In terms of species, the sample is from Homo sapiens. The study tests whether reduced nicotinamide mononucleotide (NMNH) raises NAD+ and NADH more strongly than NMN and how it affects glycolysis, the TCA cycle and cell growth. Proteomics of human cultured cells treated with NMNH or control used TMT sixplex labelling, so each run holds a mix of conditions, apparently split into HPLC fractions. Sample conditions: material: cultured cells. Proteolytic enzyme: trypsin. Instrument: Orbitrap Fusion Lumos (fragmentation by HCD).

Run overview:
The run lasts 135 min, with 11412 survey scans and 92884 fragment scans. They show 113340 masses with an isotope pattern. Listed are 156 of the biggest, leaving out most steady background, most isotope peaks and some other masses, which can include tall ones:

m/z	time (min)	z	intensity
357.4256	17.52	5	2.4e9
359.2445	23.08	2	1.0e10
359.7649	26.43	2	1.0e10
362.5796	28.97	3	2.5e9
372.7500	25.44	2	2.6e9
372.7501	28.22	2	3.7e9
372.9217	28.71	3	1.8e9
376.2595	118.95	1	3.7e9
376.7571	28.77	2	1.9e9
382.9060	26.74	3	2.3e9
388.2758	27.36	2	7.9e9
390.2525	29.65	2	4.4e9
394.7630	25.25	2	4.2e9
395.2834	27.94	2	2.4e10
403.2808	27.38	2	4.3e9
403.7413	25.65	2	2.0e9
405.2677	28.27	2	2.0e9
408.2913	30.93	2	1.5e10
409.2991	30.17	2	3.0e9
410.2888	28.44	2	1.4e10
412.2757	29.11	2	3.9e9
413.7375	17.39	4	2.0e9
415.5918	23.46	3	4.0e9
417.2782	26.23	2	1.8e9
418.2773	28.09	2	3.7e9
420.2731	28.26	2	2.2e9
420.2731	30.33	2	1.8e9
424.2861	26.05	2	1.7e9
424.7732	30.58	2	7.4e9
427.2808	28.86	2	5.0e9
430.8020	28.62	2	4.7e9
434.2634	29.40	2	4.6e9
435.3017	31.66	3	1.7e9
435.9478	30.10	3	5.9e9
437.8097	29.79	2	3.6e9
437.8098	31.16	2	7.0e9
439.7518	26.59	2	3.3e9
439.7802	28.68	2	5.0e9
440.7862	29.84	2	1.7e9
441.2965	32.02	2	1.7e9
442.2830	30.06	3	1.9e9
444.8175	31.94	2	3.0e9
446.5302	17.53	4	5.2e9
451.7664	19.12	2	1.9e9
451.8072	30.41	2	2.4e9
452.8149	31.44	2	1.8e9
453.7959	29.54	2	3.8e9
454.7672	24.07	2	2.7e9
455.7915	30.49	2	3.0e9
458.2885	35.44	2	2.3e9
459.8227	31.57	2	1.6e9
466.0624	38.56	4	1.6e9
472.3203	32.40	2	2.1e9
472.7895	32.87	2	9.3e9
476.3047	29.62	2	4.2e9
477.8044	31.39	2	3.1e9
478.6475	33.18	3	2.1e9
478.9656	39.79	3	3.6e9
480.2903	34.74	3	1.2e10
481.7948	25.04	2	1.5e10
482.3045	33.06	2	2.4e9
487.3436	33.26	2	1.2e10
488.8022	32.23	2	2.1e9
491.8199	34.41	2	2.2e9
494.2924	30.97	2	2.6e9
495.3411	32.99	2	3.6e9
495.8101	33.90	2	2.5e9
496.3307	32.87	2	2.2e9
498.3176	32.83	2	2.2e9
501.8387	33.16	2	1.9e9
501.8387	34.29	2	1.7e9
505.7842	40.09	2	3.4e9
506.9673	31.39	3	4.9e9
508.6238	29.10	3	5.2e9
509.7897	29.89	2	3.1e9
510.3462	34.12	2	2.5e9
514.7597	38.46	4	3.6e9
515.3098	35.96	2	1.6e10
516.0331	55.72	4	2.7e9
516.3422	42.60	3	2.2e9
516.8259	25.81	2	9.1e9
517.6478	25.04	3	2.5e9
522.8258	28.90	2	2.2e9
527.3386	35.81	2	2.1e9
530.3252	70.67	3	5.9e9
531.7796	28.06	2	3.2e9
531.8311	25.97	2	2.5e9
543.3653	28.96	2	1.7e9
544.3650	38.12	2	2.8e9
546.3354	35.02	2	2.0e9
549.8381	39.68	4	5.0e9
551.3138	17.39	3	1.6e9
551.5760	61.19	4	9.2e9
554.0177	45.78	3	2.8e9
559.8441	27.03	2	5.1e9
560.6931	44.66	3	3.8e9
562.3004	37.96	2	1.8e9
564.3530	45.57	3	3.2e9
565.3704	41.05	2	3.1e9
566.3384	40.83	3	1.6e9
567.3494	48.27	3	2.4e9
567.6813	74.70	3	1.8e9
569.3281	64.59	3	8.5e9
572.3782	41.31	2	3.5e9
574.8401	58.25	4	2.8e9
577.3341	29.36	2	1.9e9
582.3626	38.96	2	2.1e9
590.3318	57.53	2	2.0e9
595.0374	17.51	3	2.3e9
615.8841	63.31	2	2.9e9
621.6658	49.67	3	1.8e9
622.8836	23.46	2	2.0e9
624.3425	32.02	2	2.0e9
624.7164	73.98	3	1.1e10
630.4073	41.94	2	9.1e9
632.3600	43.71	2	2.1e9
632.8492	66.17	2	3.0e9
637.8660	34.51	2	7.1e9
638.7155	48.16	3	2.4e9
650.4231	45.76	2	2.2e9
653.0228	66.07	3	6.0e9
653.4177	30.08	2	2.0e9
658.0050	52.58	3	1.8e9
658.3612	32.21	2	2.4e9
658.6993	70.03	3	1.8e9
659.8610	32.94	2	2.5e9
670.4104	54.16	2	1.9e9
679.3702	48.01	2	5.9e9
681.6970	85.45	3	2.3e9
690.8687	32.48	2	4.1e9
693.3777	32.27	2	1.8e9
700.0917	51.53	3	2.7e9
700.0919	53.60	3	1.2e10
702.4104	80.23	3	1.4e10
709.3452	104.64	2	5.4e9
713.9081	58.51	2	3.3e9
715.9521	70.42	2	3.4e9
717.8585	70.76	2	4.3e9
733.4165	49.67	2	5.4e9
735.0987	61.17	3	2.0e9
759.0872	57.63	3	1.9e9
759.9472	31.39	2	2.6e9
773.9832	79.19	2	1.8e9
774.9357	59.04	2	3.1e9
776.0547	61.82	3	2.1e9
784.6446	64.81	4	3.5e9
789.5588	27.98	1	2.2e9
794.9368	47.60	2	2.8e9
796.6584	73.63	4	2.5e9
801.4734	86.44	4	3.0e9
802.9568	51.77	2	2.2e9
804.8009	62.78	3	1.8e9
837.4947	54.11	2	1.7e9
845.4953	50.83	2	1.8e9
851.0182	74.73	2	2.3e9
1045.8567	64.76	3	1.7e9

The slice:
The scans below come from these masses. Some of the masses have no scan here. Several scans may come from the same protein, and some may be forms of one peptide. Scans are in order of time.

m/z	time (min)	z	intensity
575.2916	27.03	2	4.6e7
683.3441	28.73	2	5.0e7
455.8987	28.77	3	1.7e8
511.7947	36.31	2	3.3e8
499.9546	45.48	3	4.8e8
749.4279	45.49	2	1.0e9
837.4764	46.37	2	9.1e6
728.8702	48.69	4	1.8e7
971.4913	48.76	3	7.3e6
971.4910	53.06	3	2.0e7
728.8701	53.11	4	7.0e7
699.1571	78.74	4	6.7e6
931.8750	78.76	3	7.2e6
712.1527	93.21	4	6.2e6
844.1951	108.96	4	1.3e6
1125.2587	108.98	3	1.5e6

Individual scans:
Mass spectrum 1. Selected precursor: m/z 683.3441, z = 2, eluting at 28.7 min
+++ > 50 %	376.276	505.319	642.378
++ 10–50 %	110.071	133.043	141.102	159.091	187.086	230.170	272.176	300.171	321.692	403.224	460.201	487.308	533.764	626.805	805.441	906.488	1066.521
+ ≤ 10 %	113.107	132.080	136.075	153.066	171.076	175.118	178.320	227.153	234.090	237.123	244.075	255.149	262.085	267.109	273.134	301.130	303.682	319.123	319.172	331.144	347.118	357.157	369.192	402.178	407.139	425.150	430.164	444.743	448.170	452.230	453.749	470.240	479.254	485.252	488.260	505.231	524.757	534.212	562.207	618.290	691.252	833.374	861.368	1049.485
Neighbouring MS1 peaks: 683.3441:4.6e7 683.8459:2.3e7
Explained peaks: 376.28 = y1, 505.32 = y2, 642.38 = y3, 805.44 = y4, 403.22 = y4²⁺, 906.49 = y5, 453.75 = y5²⁺, 1066.52 = y6, 533.76 = y6²⁺, 626.81 = y7²⁺, 300.17 = b2, 460.20 = b3, 861.37 = b6, 487.31 = y2-H2O, 444.74 = y5-H2O²⁺, 1049.49 = y6-NH3, 524.76 = y6-H2O²⁺, 618.29 = y7-NH3²⁺, 272.18 = a2, 833.37 = a6, 234.09 = internal C[+57.0215]T-CO, 244.08 = internal C[+57.0215]T-H2O, 262.09 = internal C[+57.0215]T, 267.11 = internal HE, 273.13 = internal YH-CO, 301.13 = internal YH, 319.12 = internal WC[+57.0215]-CO, 347.12 = internal WC[+57.0215], 402.18 = internal TYH, 407.14 = internal C[+57.0215]TY-H2O, 425.15 = internal C[+57.0215]TY, 562.21 = internal C[+57.0215]TYH, 110.07 = immonium H, 133.04 = immonium C(cam), 136.08 = immonium Y, 159.09 = immonium W, 230.17 = whole tag
Possible identities:
* LWC[+57.0215]TYHEK[+229.1629] (99%)
From: Aldo-keto reductase family 1 member B1 (AKR1B1, P15121)

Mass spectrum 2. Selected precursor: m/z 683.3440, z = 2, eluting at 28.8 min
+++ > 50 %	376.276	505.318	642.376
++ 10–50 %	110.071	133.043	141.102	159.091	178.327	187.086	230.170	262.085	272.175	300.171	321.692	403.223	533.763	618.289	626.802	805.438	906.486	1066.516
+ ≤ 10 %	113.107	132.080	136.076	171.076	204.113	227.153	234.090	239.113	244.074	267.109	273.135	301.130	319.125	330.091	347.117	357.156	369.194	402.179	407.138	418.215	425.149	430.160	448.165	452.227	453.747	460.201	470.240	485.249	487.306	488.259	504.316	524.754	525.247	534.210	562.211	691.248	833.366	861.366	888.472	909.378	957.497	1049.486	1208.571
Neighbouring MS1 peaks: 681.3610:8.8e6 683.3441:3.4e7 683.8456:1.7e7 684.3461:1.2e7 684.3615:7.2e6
The same precursor as scan 1 and at about the same time. The peaks in common include that scan's y3, y4, y4²⁺, y5, y5²⁺, y6, y6²⁺ and y7²⁺.
Explained peaks: 376.28 = y1, 505.32 = y2, 642.38 = y3, 805.44 = y4, 403.22 = y4²⁺, 906.49 = y5, 453.75 = y5²⁺, 1066.52 = y6, 533.76 = y6²⁺, 626.80 = y7²⁺, 300.17 = b2, 460.20 = b3, 861.37 = b6, 487.31 = y2-H2O, 888.47 = y5-H2O, 1049.49 = y6-NH3, 524.75 = y6-H2O²⁺, 525.25 = y6-NH3²⁺, 618.29 = y7-NH3²⁺, 272.18 = a2, 234.09 = internal C[+57.0215]T-CO, 239.11 = internal HE-CO, 244.07 = internal C[+57.0215]T-H2O, 262.09 = internal C[+57.0215]T, 267.11 = internal HE, 273.14 = internal YH-CO, 301.13 = internal YH, 347.12 = internal WC[+57.0215], 402.18 = internal TYH, 407.14 = internal C[+57.0215]TY-H2O, 425.15 = internal C[+57.0215]TY, 448.17 = internal WC[+57.0215]T, 110.07 = immonium H, 133.04 = immonium C(cam), 136.08 = immonium Y, 159.09 = immonium W, 230.17 = whole tag
Possible identities:
* LWC[+57.0215]TYHEK[+229.1629] (99%)
From: Aldo-keto reductase family 1 member B1 (AKR1B1, P15121)

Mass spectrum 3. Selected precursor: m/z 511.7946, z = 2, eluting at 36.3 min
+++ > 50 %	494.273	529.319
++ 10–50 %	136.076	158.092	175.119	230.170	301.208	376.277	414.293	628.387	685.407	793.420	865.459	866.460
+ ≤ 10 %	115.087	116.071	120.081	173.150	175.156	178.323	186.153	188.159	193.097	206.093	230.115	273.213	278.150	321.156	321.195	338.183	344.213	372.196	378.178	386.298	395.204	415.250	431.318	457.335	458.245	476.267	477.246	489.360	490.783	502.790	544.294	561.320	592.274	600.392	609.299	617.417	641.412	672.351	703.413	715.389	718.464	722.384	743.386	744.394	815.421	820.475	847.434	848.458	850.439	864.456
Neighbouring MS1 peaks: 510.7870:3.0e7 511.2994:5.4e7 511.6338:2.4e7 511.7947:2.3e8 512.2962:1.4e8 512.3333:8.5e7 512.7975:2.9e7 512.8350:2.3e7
Explained peaks: 175.12 = y1, 338.18 = y2, 395.20 = y3, 494.27 = y4, 609.30 = y5, 722.38 = y6, 301.21 = b1, 414.29 = b2, 529.32 = b3, 628.39 = b4, 685.41 = b5, 158.09 = y1-NH3, 321.16 = y2-NH3, 378.18 = y3-NH3, 477.25 = y4-NH3, 592.27 = y5-NH3, 273.21 = a1, 386.30 = a2, 600.39 = a4, 502.79 = precursor-H2O²⁺, 136.08 = immonium Y, 230.17 = whole tag
Possible identities:
* [+229.1629]-AIDVGYR (99%)
From: Aldo-keto reductase family 1 member B1 (AKR1B1, P15121)

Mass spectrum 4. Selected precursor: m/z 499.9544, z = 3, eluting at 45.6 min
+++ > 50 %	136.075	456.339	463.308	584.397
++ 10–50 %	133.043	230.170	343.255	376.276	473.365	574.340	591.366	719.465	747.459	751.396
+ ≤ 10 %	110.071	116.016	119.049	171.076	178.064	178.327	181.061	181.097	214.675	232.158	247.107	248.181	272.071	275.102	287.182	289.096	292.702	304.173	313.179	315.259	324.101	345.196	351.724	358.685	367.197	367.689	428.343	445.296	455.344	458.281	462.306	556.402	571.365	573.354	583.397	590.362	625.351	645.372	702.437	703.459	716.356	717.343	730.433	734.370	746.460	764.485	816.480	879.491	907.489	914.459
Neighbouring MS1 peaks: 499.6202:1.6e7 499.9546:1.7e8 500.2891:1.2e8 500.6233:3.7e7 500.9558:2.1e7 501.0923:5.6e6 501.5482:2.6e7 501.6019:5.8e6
Explained peaks: 376.28 = y1, 463.31 = y2, 232.16 = y2²⁺, 591.37 = y3, 751.40 = y4, 914.46 = y5, 343.26 = b1, 456.34 = b2, 584.40 = b3, 747.46 = b4, 907.49 = b5, 445.30 = y2-H2O, 573.35 = y3-H2O, 574.34 = y3-NH3, 287.18 = y3-H2O²⁺, 734.37 = y4-NH3, 367.20 = y4-H2O²⁺, 367.69 = y4-NH3²⁺, 730.43 = b4-NH3, 315.26 = a1, 428.34 = a2, 556.40 = a3, 719.47 = a4, 879.49 = a5, 289.10 = internal C[+57.0215]Q, 324.10 = internal YC[+57.0215], 133.04 = immonium C(cam), 136.08 = immonium Y, 230.17 = whole tag
Possible identities:
* [+229.1629]-LIQYC[+57.0215]QSK[+229.1629] (99%)
From: Aldo-keto reductase family 1 member B1 (AKR1B1, P15121)

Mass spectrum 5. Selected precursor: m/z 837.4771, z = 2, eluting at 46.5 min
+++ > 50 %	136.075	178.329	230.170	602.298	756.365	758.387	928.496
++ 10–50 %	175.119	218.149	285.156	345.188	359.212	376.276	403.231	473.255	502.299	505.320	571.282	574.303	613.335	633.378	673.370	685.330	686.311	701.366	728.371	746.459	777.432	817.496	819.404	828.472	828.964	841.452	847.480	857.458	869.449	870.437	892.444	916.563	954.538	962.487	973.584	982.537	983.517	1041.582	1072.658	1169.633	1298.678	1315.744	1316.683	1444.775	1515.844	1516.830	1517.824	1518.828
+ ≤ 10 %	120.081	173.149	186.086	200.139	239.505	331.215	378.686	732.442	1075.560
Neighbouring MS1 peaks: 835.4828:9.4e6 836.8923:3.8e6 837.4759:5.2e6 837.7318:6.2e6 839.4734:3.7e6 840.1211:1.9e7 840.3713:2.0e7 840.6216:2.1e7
Explained peaks: 376.28 = y1, 505.32 = y2, 633.38 = y3, 746.46 = y4, 817.50 = y5, 916.56 = y6, 973.58 = y7, 1072.66 = y8, 1315.74 = y10, 359.21 = b1, 473.26 = b2, 602.30 = b3, 701.37 = b4, 758.39 = b5, 857.46 = b6, 928.50 = b7, 1041.58 = b8, 1169.63 = b9, 1298.68 = b10, 331.22 = a1, 574.30 = a3, 673.37 = a4, 828.47 = precursor-H2O²⁺, 828.96 = precursor-NH3²⁺, 230.17 = whole tag
Possible identities:
* [+229.1629]-ENEVGVAIQEK[+229.1629] (99%)
From: Aldo-keto reductase family 1 member B1 (AKR1B1, P15121)

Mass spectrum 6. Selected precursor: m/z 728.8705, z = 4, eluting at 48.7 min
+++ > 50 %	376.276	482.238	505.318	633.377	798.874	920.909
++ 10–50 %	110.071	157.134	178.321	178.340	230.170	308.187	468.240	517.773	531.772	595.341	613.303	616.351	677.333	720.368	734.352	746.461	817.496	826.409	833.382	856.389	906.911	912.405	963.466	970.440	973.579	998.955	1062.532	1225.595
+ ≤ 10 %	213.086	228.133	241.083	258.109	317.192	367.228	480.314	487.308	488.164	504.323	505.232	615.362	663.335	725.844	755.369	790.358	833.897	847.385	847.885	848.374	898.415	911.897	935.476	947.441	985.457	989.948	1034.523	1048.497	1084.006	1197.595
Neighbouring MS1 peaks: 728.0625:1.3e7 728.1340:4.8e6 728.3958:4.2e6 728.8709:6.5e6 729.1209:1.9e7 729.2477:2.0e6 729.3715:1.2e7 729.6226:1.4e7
Against scan 5, the neutral mass is about 1238.51 Da heavier. Recurring here: that scan's y1, y2, y3, y4, y5 and y7.
Explained peaks: 376.28 = y1, 505.32 = y2, 633.38 = y3, 317.19 = y3²⁺, 746.46 = y4, 817.50 = y5, 973.58 = y7, 367.23 = b1, 480.31 = b2, 595.34 = b3, 755.37 = b4, 826.41 = b5, 963.47 = b6, 482.24 = b6²⁺, 1062.53 = b7, 531.77 = b7²⁺, 1225.60 = b8, 613.30 = b8²⁺, 677.33 = b9²⁺, 734.35 = b10²⁺, 798.87 = b11²⁺, 856.39 = b12²⁺, 920.91 = b13²⁺, 970.44 = b14²⁺, 998.96 = b15²⁺, 1048.50 = b16²⁺, 1084.01 = b17²⁺, 487.31 = y2-H2O, 615.36 = y3-H2O, 616.35 = y3-NH3, 308.19 = y3-H2O²⁺, 725.84 = b10-NH3²⁺, 790.36 = b11-NH3²⁺, 847.39 = b12-H2O²⁺, 911.90 = b13-H2O²⁺, 912.41 = b13-NH3²⁺, 989.95 = b15-H2O²⁺, 935.48 = a6, 228.13 = internal GVA, 258.11 = internal QE, 488.16 = internal NEN[+0.9840]E, 110.07 = immonium H, 230.17 = whole tag, 847.89 = b12-H2O²⁺+i
Possible identities:
* [+229.1629]-HIDC[+57.0215]AHVYQNEN[+0.9840]EVGVAIQEK[+229.1629] (99%)
From: Aldo-keto reductase family 1 member B1 (AKR1B1, P15121)

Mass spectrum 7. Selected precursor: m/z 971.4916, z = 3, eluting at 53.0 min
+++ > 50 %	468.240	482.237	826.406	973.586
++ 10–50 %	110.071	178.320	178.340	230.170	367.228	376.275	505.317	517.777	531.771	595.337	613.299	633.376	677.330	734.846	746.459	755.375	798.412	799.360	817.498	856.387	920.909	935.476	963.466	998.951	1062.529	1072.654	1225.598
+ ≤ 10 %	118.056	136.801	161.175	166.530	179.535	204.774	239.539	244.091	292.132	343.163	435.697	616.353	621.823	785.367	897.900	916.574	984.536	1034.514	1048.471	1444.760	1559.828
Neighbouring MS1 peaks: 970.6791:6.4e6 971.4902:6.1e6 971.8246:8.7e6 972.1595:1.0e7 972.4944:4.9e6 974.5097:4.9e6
Same neutral mass as scan 6, in a different charge state, but 4 min later. A modification may sit on another residue here, which would move the fragments between the two sites. The peaks in common include that scan's b13²⁺, b15²⁺, y1, y2, y3, y4, y5 and y7.
Explained peaks: 376.28 = y1, 505.32 = y2, 633.38 = y3, 746.46 = y4, 817.50 = y5, 916.57 = y6, 973.59 = y7, 1072.65 = y8, 367.23 = b1, 595.34 = b3, 755.38 = b4, 826.41 = b5, 963.47 = b6, 482.24 = b6²⁺, 1062.53 = b7, 531.77 = b7²⁺, 1225.60 = b8, 613.30 = b8²⁺, 677.33 = b9²⁺, 734.85 = b10²⁺, 799.36 = b11²⁺, 856.39 = b12²⁺, 920.91 = b13²⁺, 998.95 = b15²⁺, 616.35 = y3-NH3, 798.41 = a5, 935.48 = a6, 244.09 = internal QN[+0.9840], 343.16 = internal NEV, 110.07 = immonium H, 230.17 = whole tag
Possible identities:
* [+229.1629]-HIDC[+57.0215]AHVYQN[+0.9840]ENEVGVAIQEK[+229.1629] (98%)
From: Aldo-keto reductase family 1 member B1 (AKR1B1, P15121)

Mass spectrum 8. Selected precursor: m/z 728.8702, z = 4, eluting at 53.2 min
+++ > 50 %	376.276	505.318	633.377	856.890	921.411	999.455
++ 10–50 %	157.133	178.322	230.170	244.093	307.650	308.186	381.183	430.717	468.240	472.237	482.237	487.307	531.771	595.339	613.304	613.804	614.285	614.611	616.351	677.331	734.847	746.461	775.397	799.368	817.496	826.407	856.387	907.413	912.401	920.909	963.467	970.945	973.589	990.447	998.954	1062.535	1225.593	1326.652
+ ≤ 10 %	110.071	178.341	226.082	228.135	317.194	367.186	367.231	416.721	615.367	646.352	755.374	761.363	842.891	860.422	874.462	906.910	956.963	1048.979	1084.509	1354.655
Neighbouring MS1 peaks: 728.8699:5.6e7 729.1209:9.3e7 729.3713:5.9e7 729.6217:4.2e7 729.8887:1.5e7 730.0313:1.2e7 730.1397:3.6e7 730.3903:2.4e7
Same precursor as scan 6, but 4 min later. A modification may sit on another residue here, which would move the fragments between the two sites. The peaks in common include scan 6's b15²⁺, y1, y2, y3, y3²⁺, y4, y5 and y7.
Explained peaks: 376.28 = y1, 505.32 = y2, 633.38 = y3, 317.19 = y3²⁺, 746.46 = y4, 817.50 = y5, 973.59 = y7, 367.23 = b1, 595.34 = b3, 755.37 = b4, 826.41 = b5, 963.47 = b6, 482.24 = b6²⁺, 1062.54 = b7, 531.77 = b7²⁺, 1225.59 = b8, 613.30 = b8²⁺, 677.33 = b9²⁺, 734.85 = b10²⁺, 799.37 = b11²⁺, 856.39 = b12²⁺, 920.91 = b13²⁺, 998.95 = b15²⁺, 487.31 = y2-H2O, 615.37 = y3-H2O, 616.35 = y3-NH3, 308.19 = y3-H2O²⁺, 912.40 = b13-NH3²⁺, 990.45 = b15-NH3²⁺, 228.14 = internal GVA, 244.09 = internal QN[+0.9840], 110.07 = immonium H, 230.17 = whole tag, 613.80 = b8²⁺+i, 856.89 = b12²⁺+i, 921.41 = b13²⁺+i, 999.46 = b15²⁺+i
Possible identities:
* [+229.1629]-HIDC[+57.0215]AHVYQN[+0.9840]ENEVGVAIQEK[+229.1629] (95%)
From: Aldo-keto reductase family 1 member B1 (AKR1B1, P15121)

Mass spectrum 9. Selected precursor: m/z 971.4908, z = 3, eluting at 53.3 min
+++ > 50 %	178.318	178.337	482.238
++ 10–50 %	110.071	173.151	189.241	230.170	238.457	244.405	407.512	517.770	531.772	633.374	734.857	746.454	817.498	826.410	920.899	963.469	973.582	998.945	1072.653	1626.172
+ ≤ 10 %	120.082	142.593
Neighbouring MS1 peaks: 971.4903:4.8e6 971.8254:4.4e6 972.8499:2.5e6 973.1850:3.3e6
The same neutral mass as scan 8, at another charge and at about the same time. Recurring here: that scan's b7²⁺, b10²⁺, b13²⁺, b15²⁺, y3, y4, y5 and y7.
Explained peaks: 633.37 = y3, 746.45 = y4, 817.50 = y5, 973.58 = y7, 1072.65 = y8, 826.41 = b5, 963.47 = b6, 482.24 = b6²⁺, 531.77 = b7²⁺, 734.86 = b10²⁺, 920.90 = b13²⁺, 998.95 = b15²⁺, 110.07 = immonium H, 230.17 = whole tag
Possible identities:
* [+229.1629]-HIDC[+57.0215]AHVYQN[+0.9840]ENEVGVAIQEK[+229.1629] (80%)
* [+229.1629]-HIDC[+57.0215]AHVYQ[+0.9840]NENEVGVAIQEK[+229.1629] (10%)
* [+229.1629]-HIDC[+57.0215]AHVYQNEN[+0.9840]EVGVAIQEK[+229.1629] (5%)
From: Aldo-keto reductase family 1 member B1 (AKR1B1, P15121)

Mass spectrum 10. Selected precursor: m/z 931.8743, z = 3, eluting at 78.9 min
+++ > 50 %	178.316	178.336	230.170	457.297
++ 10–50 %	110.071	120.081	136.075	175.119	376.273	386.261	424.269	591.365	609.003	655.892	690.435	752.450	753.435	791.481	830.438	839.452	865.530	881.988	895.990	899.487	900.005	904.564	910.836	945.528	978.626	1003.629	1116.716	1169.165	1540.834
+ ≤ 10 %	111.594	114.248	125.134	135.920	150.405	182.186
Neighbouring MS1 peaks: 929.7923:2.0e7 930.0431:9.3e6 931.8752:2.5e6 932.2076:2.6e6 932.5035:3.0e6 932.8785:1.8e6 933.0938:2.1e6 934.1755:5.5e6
Explained peaks: 376.27 = y1, 591.37 = y3, 690.44 = y4, 791.48 = y5, 904.56 = y6, 1003.63 = y7, 1116.72 = y8, 1169.17 = y20²⁺, 386.26 = b2, 457.30 = b3, 752.45 = b6, 865.53 = b7, 978.63 = b8, 1540.83 = b14, 839.45 = b15²⁺, 895.99 = b16²⁺, 945.53 = b17²⁺, 899.49 = y15-H2O²⁺, 830.44 = b15-H2O²⁺, 110.07 = immonium H, 230.17 = whole tag
Possible identities:
* [+229.1629]-GVAPPTLITDSTGTHLVLTVTNK[+229.1629] (99%)
From: Myocardin-related transcription factor A (MRTFA, Q969V6)

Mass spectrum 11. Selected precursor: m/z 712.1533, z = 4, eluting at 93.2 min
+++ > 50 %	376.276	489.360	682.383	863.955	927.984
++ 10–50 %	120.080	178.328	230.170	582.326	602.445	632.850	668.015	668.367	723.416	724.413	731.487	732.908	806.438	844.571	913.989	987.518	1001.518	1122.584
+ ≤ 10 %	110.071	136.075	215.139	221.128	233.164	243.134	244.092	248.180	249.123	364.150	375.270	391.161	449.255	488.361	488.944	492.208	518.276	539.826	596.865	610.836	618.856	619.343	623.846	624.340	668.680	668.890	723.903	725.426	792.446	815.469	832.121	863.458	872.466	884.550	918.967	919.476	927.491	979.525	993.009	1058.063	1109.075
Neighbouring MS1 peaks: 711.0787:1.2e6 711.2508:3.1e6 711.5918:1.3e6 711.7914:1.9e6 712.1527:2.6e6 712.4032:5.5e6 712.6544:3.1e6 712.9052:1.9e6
Explained peaks: 376.28 = y1, 489.36 = y2, 731.49 = y4, 844.57 = y5, 668.89 = y9²⁺, 913.99 = y14²⁺, 979.53 = y15²⁺, 1001.52 = b14²⁺, 1058.06 = b15²⁺, 993.01 = b14-NH3²⁺, 120.08 = immonium F, 136.08 = immonium Y, 230.17 = whole tag
Possible identities:
* [+229.1629]-MK[+229.1629]IGMAQFGSNYQSIIELK[+229.1629] (80%)
* [+229.1629]-MK[+229.1629]IGMAQFGSNYQSIEILK[+229.1629] (10%)
From: Collagen alpha-5(VI) chain (COL6A5, A8TX70), if the peptide is right

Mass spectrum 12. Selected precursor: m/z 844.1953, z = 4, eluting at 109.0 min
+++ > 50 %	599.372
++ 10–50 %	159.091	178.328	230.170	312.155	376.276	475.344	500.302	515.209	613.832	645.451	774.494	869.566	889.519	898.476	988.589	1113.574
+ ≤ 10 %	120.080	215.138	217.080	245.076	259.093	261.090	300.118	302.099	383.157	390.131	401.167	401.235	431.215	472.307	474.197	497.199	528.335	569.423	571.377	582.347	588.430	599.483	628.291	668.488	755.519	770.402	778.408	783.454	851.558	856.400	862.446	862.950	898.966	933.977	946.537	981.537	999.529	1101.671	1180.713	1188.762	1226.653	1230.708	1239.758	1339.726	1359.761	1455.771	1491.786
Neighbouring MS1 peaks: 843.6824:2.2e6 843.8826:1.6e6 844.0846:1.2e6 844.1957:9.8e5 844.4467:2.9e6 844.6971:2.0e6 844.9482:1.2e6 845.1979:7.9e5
Explained peaks: 376.28 = y1, 475.34 = y2, 588.43 = y3, 645.45 = y4, 774.49 = y5, 889.52 = y6, 988.59 = y7, 1101.67 = y8, 1230.71 = y9, 1359.76 = y10, 401.24 = b2, 500.30 = b3, 599.37 = b4, 783.45 = b6, 898.48 = b7, 999.53 = b8, 1113.57 = b9, 1226.65 = b10, 582.35 = b4-NH3, 472.31 = a3, 571.38 = a4, 217.08 = internal DT, 245.08 = internal DE, 259.09 = internal EE, 261.09 = internal ME, 300.12 = internal PSD, 302.10 = internal DEG, 390.13 = internal MEE, 401.17 = internal PSDT, 474.20 = internal DTWA, 515.21 = internal PSDTN, 628.29 = internal PSDTNI, 159.09 = immonium W, 230.17 = whole tag
Possible identities:
* [+229.1629]-GNVVPSDTNILDTWAAMEELVDEGLVK[+229.1629] (99%)
From: Aldo-keto reductase family 1 member B1 (AKR1B1, P15121)

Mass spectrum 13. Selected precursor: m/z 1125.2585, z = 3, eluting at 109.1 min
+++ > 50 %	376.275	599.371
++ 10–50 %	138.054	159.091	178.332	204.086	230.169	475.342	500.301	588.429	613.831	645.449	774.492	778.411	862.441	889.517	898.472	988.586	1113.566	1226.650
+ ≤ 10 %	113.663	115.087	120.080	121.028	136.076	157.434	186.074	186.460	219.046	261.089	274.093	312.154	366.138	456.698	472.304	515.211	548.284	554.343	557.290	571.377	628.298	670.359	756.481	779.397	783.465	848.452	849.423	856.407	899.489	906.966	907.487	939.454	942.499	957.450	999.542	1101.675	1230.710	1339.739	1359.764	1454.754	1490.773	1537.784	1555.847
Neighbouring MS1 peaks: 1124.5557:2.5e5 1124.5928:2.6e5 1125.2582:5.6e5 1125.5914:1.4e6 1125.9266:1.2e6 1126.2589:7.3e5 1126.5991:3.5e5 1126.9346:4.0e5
Same neutral mass as scan 12, at another charge and at about the same time. Recurring here: that scan's y3, y4, y5, y6, y7, y8, y9 and y10.
Explained peaks: 376.28 = y1, 475.34 = y2, 588.43 = y3, 645.45 = y4, 774.49 = y5, 889.52 = y6, 988.59 = y7, 1101.68 = y8, 1230.71 = y9, 1359.76 = y10, 1490.77 = y11, 500.30 = b3, 599.37 = b4, 783.47 = b6, 898.47 = b7, 999.54 = b8, 1113.57 = b9, 1226.65 = b10, 1339.74 = b11, 1454.75 = b12, 1555.85 = b13, 756.48 = y5-H2O, 1537.78 = b13-H2O, 472.30 = a3, 571.38 = a4, 261.09 = internal ME, 515.21 = internal PSDTN, 159.09 = immonium W, 230.17 = whole tag
Possible identities:
* [+229.1629]-GNVVPSDTNILDTWAAMEELVDEGLVK[+229.1629] (99%)
From: Aldo-keto reductase family 1 member B1 (AKR1B1, P15121)

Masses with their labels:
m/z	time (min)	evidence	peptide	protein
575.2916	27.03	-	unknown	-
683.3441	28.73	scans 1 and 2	LWC[+57.0215]TYHEK[+229.1629]	AKR1B1
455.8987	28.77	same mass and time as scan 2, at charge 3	LWC[+57.0215]TYHEK[+229.1629]	AKR1B1
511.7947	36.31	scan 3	[+229.1629]-AIDVGYR	AKR1B1
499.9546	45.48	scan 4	[+229.1629]-LIQYC[+57.0215]QSK[+229.1629]	AKR1B1
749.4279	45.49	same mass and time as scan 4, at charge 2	[+229.1629]-LIQYC[+57.0215]QSK[+229.1629]	AKR1B1
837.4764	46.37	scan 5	[+229.1629]-ENEVGVAIQEK[+229.1629]	AKR1B1
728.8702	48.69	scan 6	[+229.1629]-HIDC[+57.0215]AHVYQNEN[+0.9840]EVGVAIQEK[+229.1629]	AKR1B1
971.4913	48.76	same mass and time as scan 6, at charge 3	[+229.1629]-HIDC[+57.0215]AHVYQNEN[+0.9840]EVGVAIQEK[+229.1629]	AKR1B1
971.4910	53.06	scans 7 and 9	[+229.1629]-HIDC[+57.0215]AHVYQN[+0.9840]ENEVGVAIQEK[+229.1629]	AKR1B1
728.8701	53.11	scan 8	[+229.1629]-HIDC[+57.0215]AHVYQN[+0.9840]ENEVGVAIQEK[+229.1629]	AKR1B1
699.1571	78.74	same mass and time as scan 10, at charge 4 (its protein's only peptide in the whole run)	[+229.1629]-GVAPPTLITDSTGTHLVLTVTNK[+229.1629]	MRTFA (rests on one peptide)
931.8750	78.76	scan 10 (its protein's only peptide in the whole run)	[+229.1629]-GVAPPTLITDSTGTHLVLTVTNK[+229.1629]	MRTFA (rests on one peptide)
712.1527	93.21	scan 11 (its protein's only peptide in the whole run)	[+229.1629]-MK[+229.1629]IGMAQFGSNYQSIIELK[+229.1629] (uncertain)	COL6A5, if the peptide is right (rests on one peptide)
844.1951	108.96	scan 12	[+229.1629]-GNVVPSDTNILDTWAAMEELVDEGLVK[+229.1629]	AKR1B1
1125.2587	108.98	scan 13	[+229.1629]-GNVVPSDTNILDTWAAMEELVDEGLVK[+229.1629]	AKR1B1

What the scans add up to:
- Scans 1, 2, 3, 4, 5, 6, 7, 8, 9, 12 and 13: 6 peptides of Aldo-keto reductase family 1 member B1 (AKR1B1, P15121). These scans cover residues 35-62, 79-86, 129-155 and 196-203 of its 316 residues.